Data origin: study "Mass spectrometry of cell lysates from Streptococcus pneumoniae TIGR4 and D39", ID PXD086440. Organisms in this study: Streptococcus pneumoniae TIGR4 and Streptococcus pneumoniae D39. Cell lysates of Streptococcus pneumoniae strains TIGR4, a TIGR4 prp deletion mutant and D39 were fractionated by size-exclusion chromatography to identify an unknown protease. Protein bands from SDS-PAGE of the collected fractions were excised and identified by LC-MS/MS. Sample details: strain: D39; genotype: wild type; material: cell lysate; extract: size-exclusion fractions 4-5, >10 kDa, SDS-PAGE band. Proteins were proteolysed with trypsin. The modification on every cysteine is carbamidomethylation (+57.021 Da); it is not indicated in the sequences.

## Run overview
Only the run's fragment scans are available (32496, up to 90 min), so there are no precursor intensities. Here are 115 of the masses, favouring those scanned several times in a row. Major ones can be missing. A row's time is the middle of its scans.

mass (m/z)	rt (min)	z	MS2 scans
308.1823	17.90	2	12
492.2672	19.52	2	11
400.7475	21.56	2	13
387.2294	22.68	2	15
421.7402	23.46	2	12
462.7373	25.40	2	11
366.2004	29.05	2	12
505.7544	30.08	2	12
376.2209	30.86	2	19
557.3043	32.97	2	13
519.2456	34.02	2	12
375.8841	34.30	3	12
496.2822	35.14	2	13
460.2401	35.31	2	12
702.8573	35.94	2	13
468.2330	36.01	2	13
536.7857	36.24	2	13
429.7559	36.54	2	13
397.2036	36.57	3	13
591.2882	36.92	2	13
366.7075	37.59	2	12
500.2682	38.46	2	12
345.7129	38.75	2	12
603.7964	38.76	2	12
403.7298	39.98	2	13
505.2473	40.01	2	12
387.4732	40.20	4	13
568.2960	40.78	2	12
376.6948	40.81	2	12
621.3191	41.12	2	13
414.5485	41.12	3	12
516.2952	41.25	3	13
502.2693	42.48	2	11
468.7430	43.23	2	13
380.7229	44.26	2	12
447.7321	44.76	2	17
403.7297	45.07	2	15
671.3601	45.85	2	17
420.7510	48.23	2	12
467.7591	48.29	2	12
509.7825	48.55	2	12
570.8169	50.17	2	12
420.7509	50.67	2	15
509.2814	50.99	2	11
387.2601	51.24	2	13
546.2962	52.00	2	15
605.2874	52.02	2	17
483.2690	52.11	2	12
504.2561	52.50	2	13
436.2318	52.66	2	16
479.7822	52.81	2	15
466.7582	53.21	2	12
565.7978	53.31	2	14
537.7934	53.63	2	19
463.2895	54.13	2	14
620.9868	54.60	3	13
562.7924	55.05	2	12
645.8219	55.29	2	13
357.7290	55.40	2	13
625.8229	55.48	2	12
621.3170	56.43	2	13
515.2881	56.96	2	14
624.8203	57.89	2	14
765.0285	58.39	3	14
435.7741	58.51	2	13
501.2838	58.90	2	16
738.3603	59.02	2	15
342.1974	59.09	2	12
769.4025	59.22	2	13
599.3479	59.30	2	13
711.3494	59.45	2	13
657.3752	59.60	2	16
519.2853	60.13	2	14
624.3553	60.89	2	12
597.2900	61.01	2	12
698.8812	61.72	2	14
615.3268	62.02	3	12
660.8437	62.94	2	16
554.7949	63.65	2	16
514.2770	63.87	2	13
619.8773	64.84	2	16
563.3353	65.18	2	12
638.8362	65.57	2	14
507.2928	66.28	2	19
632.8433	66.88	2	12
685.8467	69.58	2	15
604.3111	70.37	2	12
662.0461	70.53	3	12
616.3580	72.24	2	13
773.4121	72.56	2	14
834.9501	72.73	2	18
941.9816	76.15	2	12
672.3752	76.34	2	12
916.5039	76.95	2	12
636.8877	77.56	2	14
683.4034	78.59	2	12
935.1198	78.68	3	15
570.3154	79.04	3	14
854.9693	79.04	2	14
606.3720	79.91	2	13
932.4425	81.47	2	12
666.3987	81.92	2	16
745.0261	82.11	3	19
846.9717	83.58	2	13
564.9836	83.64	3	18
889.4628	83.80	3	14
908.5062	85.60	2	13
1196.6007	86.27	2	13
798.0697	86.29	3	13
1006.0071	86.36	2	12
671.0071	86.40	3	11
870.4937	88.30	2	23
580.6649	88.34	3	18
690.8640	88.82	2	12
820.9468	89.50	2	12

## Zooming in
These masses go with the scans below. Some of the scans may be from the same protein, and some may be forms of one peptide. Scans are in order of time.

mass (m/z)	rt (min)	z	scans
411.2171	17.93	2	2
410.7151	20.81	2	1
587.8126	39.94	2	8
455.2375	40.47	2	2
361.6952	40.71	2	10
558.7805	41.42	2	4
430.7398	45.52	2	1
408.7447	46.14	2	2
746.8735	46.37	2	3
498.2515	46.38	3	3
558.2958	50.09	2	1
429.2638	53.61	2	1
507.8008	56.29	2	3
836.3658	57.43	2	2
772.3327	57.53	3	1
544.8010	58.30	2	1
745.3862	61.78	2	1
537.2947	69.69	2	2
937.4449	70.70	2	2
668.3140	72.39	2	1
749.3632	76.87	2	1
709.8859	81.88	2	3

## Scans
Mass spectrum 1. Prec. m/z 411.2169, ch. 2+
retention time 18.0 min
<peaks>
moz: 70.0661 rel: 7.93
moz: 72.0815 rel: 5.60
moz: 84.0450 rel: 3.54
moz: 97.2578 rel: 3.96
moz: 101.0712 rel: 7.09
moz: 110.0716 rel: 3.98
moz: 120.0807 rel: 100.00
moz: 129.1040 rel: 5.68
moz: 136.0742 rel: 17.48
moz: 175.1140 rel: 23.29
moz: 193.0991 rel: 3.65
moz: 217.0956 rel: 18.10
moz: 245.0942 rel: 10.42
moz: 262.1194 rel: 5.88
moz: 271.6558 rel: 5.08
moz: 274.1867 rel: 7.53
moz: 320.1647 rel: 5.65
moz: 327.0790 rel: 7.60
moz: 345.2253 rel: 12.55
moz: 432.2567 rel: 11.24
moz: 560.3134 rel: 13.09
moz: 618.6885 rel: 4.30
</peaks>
ID: FNQSAVR
ID confidence: high
Interpreted peaks:
72.0815: immonium V
84.0450: immonium Q-17
101.0712: immonium Q
120.0807: immonium F
245.0942: b(2)-17
262.1194: b(2)
271.6558: y(5)-18^2
274.1867: y(2)
345.2253: y(3)
432.2567: y(4)
560.3134: y(5)

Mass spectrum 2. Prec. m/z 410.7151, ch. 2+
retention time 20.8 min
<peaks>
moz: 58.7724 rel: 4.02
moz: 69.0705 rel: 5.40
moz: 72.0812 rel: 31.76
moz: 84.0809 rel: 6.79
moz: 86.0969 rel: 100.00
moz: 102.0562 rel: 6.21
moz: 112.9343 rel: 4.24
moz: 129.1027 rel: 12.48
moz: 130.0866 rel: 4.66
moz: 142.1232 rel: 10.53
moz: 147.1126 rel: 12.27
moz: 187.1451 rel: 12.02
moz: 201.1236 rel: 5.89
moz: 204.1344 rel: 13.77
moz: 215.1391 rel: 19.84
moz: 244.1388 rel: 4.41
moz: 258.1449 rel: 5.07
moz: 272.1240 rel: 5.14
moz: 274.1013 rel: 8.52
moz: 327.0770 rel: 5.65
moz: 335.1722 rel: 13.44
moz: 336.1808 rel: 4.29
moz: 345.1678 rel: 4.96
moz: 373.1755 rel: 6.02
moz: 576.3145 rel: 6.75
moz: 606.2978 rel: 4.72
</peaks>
ID: ITGDVMGK
ID confidence: fairly high
Interpreted peaks:
72.0812: immonium V
84.0809: immonium K-17
86.0969: immonium L/I
129.1027: y(1)-18
130.0866: y(1)-17
147.1126: y(1)
187.1451: a(2)
204.1344: y(2)
215.1391: b(2)
272.1240: internal GDV
274.1013: internal TGD
335.1722: y(3)
345.1678: y(7)-18^2
606.2978: y(6)

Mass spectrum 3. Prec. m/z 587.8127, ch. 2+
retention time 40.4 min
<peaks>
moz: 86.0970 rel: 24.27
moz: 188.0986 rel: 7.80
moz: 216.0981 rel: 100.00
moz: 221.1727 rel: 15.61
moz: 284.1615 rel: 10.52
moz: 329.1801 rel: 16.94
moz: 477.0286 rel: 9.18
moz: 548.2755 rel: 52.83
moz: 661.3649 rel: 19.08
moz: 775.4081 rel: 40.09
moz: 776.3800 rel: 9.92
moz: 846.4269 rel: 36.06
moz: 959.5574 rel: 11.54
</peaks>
ID: TNLANISQTGR
ID confidence: high
Interpreted peaks:
86.0970: immonium L/I
216.0981: b(2)
329.1801: b(3)
548.2755: y(5)
661.3649: y(6)
775.4081: y(7)
846.4269: y(8)

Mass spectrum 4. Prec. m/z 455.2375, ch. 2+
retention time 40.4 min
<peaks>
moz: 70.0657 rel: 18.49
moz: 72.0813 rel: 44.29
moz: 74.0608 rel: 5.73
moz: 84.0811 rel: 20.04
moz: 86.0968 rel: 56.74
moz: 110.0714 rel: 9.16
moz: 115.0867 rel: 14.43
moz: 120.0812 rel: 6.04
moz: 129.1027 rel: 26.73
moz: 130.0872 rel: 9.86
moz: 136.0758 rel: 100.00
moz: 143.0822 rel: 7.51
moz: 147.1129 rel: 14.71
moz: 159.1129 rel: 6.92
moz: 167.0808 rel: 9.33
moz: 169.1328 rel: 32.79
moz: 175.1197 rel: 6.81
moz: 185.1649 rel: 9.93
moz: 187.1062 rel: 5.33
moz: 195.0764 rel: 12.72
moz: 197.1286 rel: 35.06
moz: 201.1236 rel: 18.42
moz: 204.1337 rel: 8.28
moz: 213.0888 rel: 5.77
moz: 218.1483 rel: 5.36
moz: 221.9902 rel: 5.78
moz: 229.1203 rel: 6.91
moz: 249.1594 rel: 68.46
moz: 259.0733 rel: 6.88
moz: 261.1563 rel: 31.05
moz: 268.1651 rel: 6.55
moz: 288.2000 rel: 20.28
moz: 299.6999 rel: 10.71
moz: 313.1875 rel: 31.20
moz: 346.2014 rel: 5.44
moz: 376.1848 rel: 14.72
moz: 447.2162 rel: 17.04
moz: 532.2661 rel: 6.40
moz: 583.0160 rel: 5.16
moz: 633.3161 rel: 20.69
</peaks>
ID: YISVADGGK
ID confidence: high
Interpreted peaks:
72.0813: immonium V
84.0811: immonium K-17
86.0968: immonium L/I
129.1027: y(1)-18
130.0872: y(1)-17
136.0758: immonium Y
147.1129: y(1)
187.1062: y(2)-17
201.1236: internal IS
204.1337: y(2)
249.1594: a(2)
261.1563: y(3)
376.1848: y(4)
447.2162: y(5)
633.3161: y(7)

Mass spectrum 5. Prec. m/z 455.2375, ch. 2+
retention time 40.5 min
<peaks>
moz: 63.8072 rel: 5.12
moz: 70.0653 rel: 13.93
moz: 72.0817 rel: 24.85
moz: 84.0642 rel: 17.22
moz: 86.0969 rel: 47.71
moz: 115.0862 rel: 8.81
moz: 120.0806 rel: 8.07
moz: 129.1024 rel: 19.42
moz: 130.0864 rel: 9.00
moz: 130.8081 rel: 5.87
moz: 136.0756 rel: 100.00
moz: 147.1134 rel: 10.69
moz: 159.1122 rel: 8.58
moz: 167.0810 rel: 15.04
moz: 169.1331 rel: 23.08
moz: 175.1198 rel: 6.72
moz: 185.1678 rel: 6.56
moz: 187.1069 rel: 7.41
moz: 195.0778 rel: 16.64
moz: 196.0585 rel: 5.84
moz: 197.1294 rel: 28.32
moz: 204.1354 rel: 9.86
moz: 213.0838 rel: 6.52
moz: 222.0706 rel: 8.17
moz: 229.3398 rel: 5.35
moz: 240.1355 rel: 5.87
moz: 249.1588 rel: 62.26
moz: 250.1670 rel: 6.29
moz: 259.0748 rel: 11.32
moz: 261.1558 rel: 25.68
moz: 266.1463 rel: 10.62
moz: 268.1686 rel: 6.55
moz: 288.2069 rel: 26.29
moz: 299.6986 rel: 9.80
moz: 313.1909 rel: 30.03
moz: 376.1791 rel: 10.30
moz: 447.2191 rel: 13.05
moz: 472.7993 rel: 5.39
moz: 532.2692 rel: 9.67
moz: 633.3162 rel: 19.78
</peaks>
The same precursor as scan 4 and at about the same time. Recurring here: scan 4's y(1), y(2), y(3), y(4), y(5) and y(7).
ID: YISVADGGK
ID confidence: high
Interpreted peaks:
72.0817: immonium V
86.0969: immonium L/I
129.1024: y(1)-18
130.0864: y(1)-17
136.0756: immonium Y
147.1134: y(1)
187.1069: y(2)-17
204.1354: y(2)
249.1588: a(2)
261.1558: y(3)
376.1791: y(4)
447.2191: y(5)
633.3162: y(7)

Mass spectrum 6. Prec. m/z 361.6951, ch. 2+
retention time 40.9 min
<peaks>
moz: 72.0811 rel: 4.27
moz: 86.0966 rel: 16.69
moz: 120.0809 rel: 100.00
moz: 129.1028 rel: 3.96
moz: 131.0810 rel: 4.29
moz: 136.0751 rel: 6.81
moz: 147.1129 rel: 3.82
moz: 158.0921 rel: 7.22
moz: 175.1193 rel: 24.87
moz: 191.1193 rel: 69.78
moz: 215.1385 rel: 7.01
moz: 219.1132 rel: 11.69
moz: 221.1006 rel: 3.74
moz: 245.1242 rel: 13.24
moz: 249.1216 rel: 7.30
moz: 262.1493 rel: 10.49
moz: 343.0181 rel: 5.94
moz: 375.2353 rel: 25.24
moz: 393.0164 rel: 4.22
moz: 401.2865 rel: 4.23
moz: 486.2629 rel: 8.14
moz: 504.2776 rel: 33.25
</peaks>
ID: not identified

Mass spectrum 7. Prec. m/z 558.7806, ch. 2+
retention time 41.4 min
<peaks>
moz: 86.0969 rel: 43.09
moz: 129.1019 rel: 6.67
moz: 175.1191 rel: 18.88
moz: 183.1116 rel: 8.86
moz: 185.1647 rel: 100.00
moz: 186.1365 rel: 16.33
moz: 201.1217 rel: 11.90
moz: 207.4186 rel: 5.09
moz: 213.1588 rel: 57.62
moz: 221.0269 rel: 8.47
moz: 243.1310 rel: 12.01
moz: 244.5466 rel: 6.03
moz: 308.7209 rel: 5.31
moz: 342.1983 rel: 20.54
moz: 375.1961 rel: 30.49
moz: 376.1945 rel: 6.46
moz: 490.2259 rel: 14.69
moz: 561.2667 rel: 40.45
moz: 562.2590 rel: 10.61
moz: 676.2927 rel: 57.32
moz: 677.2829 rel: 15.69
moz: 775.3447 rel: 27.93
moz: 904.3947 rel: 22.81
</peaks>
ID: VELVDADNNK
ID confidence: low
Other possibilities: VLEVDADNNK [low]
The order of two neighbouring residues is in doubt.
Interpreted peaks under the best match:
86.0969: immonium L/I
129.1019: y(1)-18
185.1647: internal LV-28
201.1217: a(2)
213.1588: internal LV
243.1310: internal EL
342.1983: b(3)
375.1961: y(3)
490.2259: y(4)
561.2667: y(5)
676.2927: y(6)
775.3447: y(7)

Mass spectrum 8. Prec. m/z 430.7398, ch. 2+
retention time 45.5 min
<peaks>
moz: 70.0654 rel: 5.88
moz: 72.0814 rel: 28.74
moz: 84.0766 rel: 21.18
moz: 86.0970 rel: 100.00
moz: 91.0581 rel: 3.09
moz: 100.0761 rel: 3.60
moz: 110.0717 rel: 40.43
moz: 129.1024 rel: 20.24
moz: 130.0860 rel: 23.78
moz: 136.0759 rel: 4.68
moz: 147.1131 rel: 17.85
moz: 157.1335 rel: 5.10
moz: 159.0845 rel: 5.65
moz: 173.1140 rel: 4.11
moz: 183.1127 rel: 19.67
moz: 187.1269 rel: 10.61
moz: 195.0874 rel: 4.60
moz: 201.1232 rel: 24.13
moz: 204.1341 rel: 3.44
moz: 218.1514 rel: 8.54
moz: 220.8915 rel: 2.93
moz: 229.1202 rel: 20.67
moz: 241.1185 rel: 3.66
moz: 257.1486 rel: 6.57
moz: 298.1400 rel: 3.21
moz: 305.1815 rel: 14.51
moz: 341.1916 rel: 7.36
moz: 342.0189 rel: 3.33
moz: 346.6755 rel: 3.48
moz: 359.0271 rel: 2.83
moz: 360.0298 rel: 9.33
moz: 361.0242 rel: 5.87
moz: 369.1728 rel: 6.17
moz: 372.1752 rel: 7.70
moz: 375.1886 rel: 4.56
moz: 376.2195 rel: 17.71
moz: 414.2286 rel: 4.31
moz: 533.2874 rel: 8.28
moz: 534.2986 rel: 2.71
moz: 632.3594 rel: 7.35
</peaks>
ID: DLVDTAVK
ID confidence: low
Interpreted peaks:
72.0814: immonium V
86.0970: immonium L/I
129.1024: y(1)-18
130.0860: y(1)-17
147.1131: y(1)
201.1232: a(2)
229.1202: b(2)
533.2874: y(5)
632.3594: y(6)

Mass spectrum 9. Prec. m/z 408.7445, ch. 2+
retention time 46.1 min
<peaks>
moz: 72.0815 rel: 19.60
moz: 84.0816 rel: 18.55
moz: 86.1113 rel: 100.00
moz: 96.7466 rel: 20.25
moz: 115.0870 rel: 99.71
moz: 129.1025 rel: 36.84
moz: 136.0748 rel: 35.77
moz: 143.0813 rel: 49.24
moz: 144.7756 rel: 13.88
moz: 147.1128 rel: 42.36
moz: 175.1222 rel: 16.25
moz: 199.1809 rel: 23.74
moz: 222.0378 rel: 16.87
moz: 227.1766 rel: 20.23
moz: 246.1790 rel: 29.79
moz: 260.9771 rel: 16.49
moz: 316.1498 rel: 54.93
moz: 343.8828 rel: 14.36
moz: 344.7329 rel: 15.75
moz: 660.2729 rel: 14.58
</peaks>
ID: unassigned

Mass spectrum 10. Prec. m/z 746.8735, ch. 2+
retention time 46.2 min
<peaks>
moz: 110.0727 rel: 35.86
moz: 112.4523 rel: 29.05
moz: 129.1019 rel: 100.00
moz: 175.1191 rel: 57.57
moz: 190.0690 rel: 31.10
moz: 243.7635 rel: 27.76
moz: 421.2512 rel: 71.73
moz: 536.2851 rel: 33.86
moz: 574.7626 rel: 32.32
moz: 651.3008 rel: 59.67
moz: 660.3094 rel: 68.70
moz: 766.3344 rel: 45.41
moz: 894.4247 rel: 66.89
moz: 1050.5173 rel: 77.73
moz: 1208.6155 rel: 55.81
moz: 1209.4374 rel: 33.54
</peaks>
ID: GVQGTGVKDDDFVR
ID confidence: high
Interpreted peaks:
129.1019: a(2)
175.1191: y(1)
421.2512: y(3)
536.2851: y(4)
651.3008: y(5)
660.3094: y(12)-17^2
766.3344: y(6)
894.4247: y(7)
1050.5173: y(9)

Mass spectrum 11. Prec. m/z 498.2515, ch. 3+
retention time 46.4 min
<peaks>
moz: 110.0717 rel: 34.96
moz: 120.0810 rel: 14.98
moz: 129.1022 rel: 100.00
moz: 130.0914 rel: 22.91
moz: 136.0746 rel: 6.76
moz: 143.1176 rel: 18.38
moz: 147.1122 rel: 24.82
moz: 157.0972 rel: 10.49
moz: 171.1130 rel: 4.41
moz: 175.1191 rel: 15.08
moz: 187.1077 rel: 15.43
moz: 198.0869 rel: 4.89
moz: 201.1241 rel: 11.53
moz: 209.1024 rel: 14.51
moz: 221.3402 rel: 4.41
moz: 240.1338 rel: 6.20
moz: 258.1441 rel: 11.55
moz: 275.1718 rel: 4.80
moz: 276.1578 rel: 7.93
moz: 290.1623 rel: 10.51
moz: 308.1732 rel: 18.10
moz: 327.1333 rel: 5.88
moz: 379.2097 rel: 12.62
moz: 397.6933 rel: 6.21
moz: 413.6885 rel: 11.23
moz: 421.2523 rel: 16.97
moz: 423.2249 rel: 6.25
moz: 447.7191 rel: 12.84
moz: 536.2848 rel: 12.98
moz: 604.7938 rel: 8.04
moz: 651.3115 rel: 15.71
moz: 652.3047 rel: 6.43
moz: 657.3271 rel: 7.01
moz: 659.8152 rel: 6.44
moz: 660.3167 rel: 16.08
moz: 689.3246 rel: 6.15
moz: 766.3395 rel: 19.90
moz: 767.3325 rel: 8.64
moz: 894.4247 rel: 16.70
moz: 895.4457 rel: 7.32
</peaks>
Same neutral mass as scan 10, in a different charge state and at about the same time. Shared peaks include scan 10's y(1), y(3), y(4), y(5), y(6) and y(7).
ID: GVQGTGVKDDDFVR
ID confidence: high
Interpreted peaks:
120.0810: immonium F
129.1022: a(2)
157.0972: b(2)
175.1191: y(1)
240.1338: internal TGV-18
258.1441: internal TGV
421.2523: y(3)
447.7191: y(7)^2
536.2848: y(4)
604.7938: y(11)^2
651.3115: y(5)
659.8152: b(13)^2
660.3167: y(12)-17^2
766.3395: y(6)
894.4247: y(7)

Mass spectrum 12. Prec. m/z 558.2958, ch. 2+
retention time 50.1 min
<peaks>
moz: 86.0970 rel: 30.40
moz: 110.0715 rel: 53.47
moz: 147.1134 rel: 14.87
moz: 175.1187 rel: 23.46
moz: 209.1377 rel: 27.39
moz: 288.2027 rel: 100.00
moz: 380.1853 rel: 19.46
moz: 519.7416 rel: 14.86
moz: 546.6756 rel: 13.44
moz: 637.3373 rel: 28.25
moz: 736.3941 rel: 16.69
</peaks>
ID: LEHVAYDIR
ID confidence: high
Interpreted peaks:
86.0970: immonium L/I
110.0715: immonium H
175.1187: y(1)
288.2027: y(2)
380.1853: b(3)
637.3373: y(5)
736.3941: y(6)

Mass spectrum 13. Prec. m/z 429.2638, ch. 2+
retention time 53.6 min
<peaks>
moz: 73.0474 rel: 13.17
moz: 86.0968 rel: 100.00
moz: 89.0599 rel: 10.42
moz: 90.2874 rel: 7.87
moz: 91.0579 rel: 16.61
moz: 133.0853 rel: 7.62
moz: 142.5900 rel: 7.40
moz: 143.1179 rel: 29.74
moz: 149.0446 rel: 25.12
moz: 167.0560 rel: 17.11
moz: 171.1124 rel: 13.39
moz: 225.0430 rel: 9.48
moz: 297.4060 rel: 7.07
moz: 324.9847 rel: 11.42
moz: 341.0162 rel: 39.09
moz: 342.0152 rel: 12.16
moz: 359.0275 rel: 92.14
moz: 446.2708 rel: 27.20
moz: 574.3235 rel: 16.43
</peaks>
ID: GLIQTIGR
ID confidence: fairly high
Interpreted peaks:
86.0968: immonium L/I
143.1179: a(2)
171.1124: b(2)
446.2708: y(4)
574.3235: y(5)

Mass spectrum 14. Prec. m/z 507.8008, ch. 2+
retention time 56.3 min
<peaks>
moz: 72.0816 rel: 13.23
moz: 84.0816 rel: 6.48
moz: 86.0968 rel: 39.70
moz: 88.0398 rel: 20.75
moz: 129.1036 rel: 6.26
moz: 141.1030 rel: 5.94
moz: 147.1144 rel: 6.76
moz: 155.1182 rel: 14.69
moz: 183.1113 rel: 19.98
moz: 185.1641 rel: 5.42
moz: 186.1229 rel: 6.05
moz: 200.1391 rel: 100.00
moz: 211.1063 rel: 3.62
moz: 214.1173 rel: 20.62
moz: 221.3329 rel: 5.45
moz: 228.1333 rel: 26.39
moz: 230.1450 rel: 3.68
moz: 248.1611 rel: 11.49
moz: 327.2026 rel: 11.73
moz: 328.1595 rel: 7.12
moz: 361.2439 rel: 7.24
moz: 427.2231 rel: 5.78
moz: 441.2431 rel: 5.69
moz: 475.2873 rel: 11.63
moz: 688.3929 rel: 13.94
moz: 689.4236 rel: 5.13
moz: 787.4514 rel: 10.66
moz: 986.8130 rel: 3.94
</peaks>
ID: NLVNVNLTK
ID confidence: high
Interpreted peaks:
72.0816: immonium V
84.0816: immonium K-17
86.0968: immonium L/I
129.1036: y(1)-18
147.1144: y(1)
186.1229: internal VN-28
200.1391: a(2)
211.1063: b(2)-17
214.1173: internal VN
228.1333: b(2)
248.1611: y(2)
327.2026: b(3)
328.1595: internal NVN
361.2439: y(3)
441.2431: b(4)
475.2873: y(4)
688.3929: y(6)

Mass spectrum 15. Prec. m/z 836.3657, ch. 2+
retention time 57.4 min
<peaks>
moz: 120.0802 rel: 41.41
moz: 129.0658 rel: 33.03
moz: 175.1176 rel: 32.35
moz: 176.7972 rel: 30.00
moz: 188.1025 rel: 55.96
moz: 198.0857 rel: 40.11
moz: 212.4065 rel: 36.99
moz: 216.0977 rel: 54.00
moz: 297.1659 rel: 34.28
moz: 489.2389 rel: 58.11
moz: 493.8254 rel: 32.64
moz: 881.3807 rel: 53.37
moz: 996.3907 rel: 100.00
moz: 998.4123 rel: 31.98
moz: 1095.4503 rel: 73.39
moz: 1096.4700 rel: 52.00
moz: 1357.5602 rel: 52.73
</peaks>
ID: NTVDFVDNYDANER
ID confidence: high
Interpreted peaks:
120.0802: immonium F
175.1176: y(1)
188.1025: a(2)
198.0857: b(2)-18
216.0977: b(2)
489.2389: y(4)
881.3807: y(7)
996.3907: y(8)
1095.4503: y(9)
1357.5602: y(11)

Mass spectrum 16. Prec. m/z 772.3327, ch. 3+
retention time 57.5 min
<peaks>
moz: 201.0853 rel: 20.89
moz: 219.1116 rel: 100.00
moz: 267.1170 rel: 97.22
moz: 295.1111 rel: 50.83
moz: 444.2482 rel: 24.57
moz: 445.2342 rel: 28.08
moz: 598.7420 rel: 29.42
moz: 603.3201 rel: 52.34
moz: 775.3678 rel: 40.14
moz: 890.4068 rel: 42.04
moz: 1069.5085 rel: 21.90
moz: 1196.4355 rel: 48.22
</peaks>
ID: YMLVDGHGNFGSM[+15.9949]DGDSAAAQR
ID confidence: low
Interpreted peaks:
267.1170: a(2)
295.1111: b(2)
603.3201: y(6)
775.3678: y(8)
890.4068: y(9)

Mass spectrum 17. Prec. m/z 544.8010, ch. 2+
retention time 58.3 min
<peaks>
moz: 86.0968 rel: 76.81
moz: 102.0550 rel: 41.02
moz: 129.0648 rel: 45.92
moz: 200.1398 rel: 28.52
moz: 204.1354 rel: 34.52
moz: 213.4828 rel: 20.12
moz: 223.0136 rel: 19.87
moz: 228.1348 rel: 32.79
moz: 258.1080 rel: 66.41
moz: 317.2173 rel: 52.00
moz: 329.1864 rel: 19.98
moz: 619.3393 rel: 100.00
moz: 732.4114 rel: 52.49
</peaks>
ID: NLTTNDLIGK
ID confidence: fairly high
Interpreted peaks:
86.0968: immonium L/I
200.1398: a(2)
204.1354: y(2)
228.1348: b(2)
317.2173: y(3)
329.1864: b(3)

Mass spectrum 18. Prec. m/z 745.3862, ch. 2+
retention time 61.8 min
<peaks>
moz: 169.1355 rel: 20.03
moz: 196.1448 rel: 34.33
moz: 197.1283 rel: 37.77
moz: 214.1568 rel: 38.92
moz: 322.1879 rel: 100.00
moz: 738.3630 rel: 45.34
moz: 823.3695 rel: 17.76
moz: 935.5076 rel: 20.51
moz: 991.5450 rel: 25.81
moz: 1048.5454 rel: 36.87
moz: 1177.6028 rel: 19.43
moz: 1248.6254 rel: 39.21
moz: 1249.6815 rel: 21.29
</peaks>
ID: QIAEGGPVTVTDFR
ID confidence: fairly high
Interpreted peaks:
169.1355: internal PV-28
197.1283: internal PV
214.1568: a(2)
322.1879: y(2)
1048.5454: y(10)
1177.6028: y(11)
1248.6254: y(12)

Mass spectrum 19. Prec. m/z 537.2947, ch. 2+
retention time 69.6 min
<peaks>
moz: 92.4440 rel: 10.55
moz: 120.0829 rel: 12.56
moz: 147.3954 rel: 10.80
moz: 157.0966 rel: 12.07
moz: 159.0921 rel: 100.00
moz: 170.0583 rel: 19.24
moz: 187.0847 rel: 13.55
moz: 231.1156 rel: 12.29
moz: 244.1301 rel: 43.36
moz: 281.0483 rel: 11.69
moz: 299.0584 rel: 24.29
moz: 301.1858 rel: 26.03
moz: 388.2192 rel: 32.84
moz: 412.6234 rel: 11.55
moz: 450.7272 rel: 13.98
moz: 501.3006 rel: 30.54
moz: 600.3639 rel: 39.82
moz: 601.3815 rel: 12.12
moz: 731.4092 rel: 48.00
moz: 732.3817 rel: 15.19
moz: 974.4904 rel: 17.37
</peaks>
ID: VGWMVLSGPK
ID confidence: high
Interpreted peaks:
157.0966: b(2)
159.0921: immonium W
231.1156: internal MV
301.1858: y(3)
388.2192: y(4)
501.3006: y(5)
600.3639: y(6)
731.4092: y(7)

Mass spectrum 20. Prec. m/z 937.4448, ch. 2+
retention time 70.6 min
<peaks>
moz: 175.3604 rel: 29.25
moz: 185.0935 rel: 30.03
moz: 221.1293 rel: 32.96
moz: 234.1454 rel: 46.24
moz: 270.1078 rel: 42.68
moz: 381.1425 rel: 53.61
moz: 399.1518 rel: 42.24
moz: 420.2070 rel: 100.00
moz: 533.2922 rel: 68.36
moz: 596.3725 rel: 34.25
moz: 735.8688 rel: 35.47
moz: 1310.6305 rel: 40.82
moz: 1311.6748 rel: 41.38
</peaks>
ID: EGETFGNTYQTIIDASK
ID confidence: low
Interpreted peaks:
234.1454: y(2)
399.1518: b(4)-18
420.2070: y(4)
533.2922: y(5)

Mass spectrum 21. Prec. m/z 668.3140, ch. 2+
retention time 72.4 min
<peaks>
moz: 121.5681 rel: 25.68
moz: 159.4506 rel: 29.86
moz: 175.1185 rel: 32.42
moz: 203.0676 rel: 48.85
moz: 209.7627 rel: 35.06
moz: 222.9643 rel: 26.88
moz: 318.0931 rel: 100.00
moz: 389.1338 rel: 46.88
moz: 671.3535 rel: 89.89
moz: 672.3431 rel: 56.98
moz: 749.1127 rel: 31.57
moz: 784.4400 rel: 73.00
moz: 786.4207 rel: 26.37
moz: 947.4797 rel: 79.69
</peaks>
ID: SDDAYLFFTTR
ID confidence: high
Interpreted peaks:
175.1185: y(1)
203.0676: b(2)
318.0931: b(3)
389.1338: b(4)
671.3535: y(5)
784.4400: y(6)
947.4797: y(7)

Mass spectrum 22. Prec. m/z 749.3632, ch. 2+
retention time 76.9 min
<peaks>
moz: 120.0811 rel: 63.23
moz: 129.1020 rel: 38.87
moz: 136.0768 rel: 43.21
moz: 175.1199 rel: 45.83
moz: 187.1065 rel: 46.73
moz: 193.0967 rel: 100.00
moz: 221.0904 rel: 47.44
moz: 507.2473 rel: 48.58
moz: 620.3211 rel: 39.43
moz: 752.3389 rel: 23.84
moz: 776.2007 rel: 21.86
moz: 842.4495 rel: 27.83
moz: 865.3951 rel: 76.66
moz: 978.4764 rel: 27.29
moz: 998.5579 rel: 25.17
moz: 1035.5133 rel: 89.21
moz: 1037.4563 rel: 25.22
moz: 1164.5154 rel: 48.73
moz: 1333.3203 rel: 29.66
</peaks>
ID: GYIEGLNMLSNMR
ID confidence: high
Interpreted peaks:
136.0768: immonium Y
175.1199: y(1)
193.0967: a(2)
221.0904: b(2)
620.3211: y(5)
865.3951: y(7)
978.4764: y(8)
1035.5133: y(9)

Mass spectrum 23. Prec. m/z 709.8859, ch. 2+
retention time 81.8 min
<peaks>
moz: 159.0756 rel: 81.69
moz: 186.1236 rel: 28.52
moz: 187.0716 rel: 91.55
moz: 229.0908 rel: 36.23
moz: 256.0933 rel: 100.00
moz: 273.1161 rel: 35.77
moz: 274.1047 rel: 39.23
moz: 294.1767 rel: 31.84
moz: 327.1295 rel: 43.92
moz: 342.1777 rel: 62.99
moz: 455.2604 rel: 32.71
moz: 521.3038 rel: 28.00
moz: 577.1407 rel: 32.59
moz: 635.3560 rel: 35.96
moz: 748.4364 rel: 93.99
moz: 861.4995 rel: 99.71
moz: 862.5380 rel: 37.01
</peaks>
ID: DASANVILNNLFK
ID confidence: high
Interpreted peaks:
159.0756: a(2)
187.0716: b(2)
256.0933: b(3)-18
274.1047: b(3)
294.1767: y(2)
327.1295: b(4)-18
342.1777: internal LNN
455.2604: internal ILNN
521.3038: y(4)
635.3560: y(5)
748.4364: y(6)

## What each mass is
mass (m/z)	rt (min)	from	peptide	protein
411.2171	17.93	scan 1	FNQSAVR	gyrA
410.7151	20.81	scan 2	ITGDVMGK	gyrA
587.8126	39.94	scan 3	TNLANISQTGR	gyrA
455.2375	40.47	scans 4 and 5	YISVADGGK	cps2M
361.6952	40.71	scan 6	unknown	-
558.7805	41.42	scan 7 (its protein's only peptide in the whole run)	VELVDADNNK (uncertain)	SP_0368 (or a close relative), if the peptide is right (rests on one peptide)
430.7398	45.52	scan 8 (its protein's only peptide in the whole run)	DLVDTAVK (only a guess)	trpA, if the peptide is right (rests on one peptide)
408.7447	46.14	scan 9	unknown	-
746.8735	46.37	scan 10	GVQGTGVKDDDFVR	gyrA
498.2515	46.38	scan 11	GVQGTGVKDDDFVR	gyrA
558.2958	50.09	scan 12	LEHVAYDIR	alanine transaminase (A0A0H2ZPC0)
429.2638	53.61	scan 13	GLIQTIGR	uvrB
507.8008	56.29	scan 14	NLVNVNLTK	gyrA
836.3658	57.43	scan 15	NTVDFVDNYDANER	gyrA
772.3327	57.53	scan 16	YMLVDGHGNFGSM[+15.9949]DGDSAAAQR (uncertain)	gyrA, if the peptide is right
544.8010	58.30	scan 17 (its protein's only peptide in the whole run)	NLTTNDLIGK	FtsX-like permease family protein (A0A0X9H5M8) (rests on one peptide)
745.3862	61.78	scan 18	QIAEGGPVTVTDFR	capD
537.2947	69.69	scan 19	VGWMVLSGPK	alanine transaminase (A0A0H2ZPC0)
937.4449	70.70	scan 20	EGETFGNTYQTIIDASK (uncertain)	cps2M, if the peptide is right
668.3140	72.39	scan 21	SDDAYLFFTTR	gyrA
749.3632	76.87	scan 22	GYIEGLNMLSNMR	alanine transaminase (A0A0H2ZPC0)
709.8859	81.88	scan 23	DASANVILNNLFK	gyrA

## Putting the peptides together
- Scans 1, 2, 3, 10, 11, 14, 15, 21 and 23: 8 peptides of DNA gyrase subunit A (gyrA, P72524). These scans cover residues 5-13, 67-74, 139-152, 307-319, 530-543, 606-616, 671-677 and 772-782 of its 822 residues. Scan 16 may belong here too.
- Scans 12, 19 and 22: 3 peptides of alanine transaminase (SPD_1791, A0A0H2ZPC0). These scans cover residues 10-18, 249-258 and 263-275 of its 404 residues.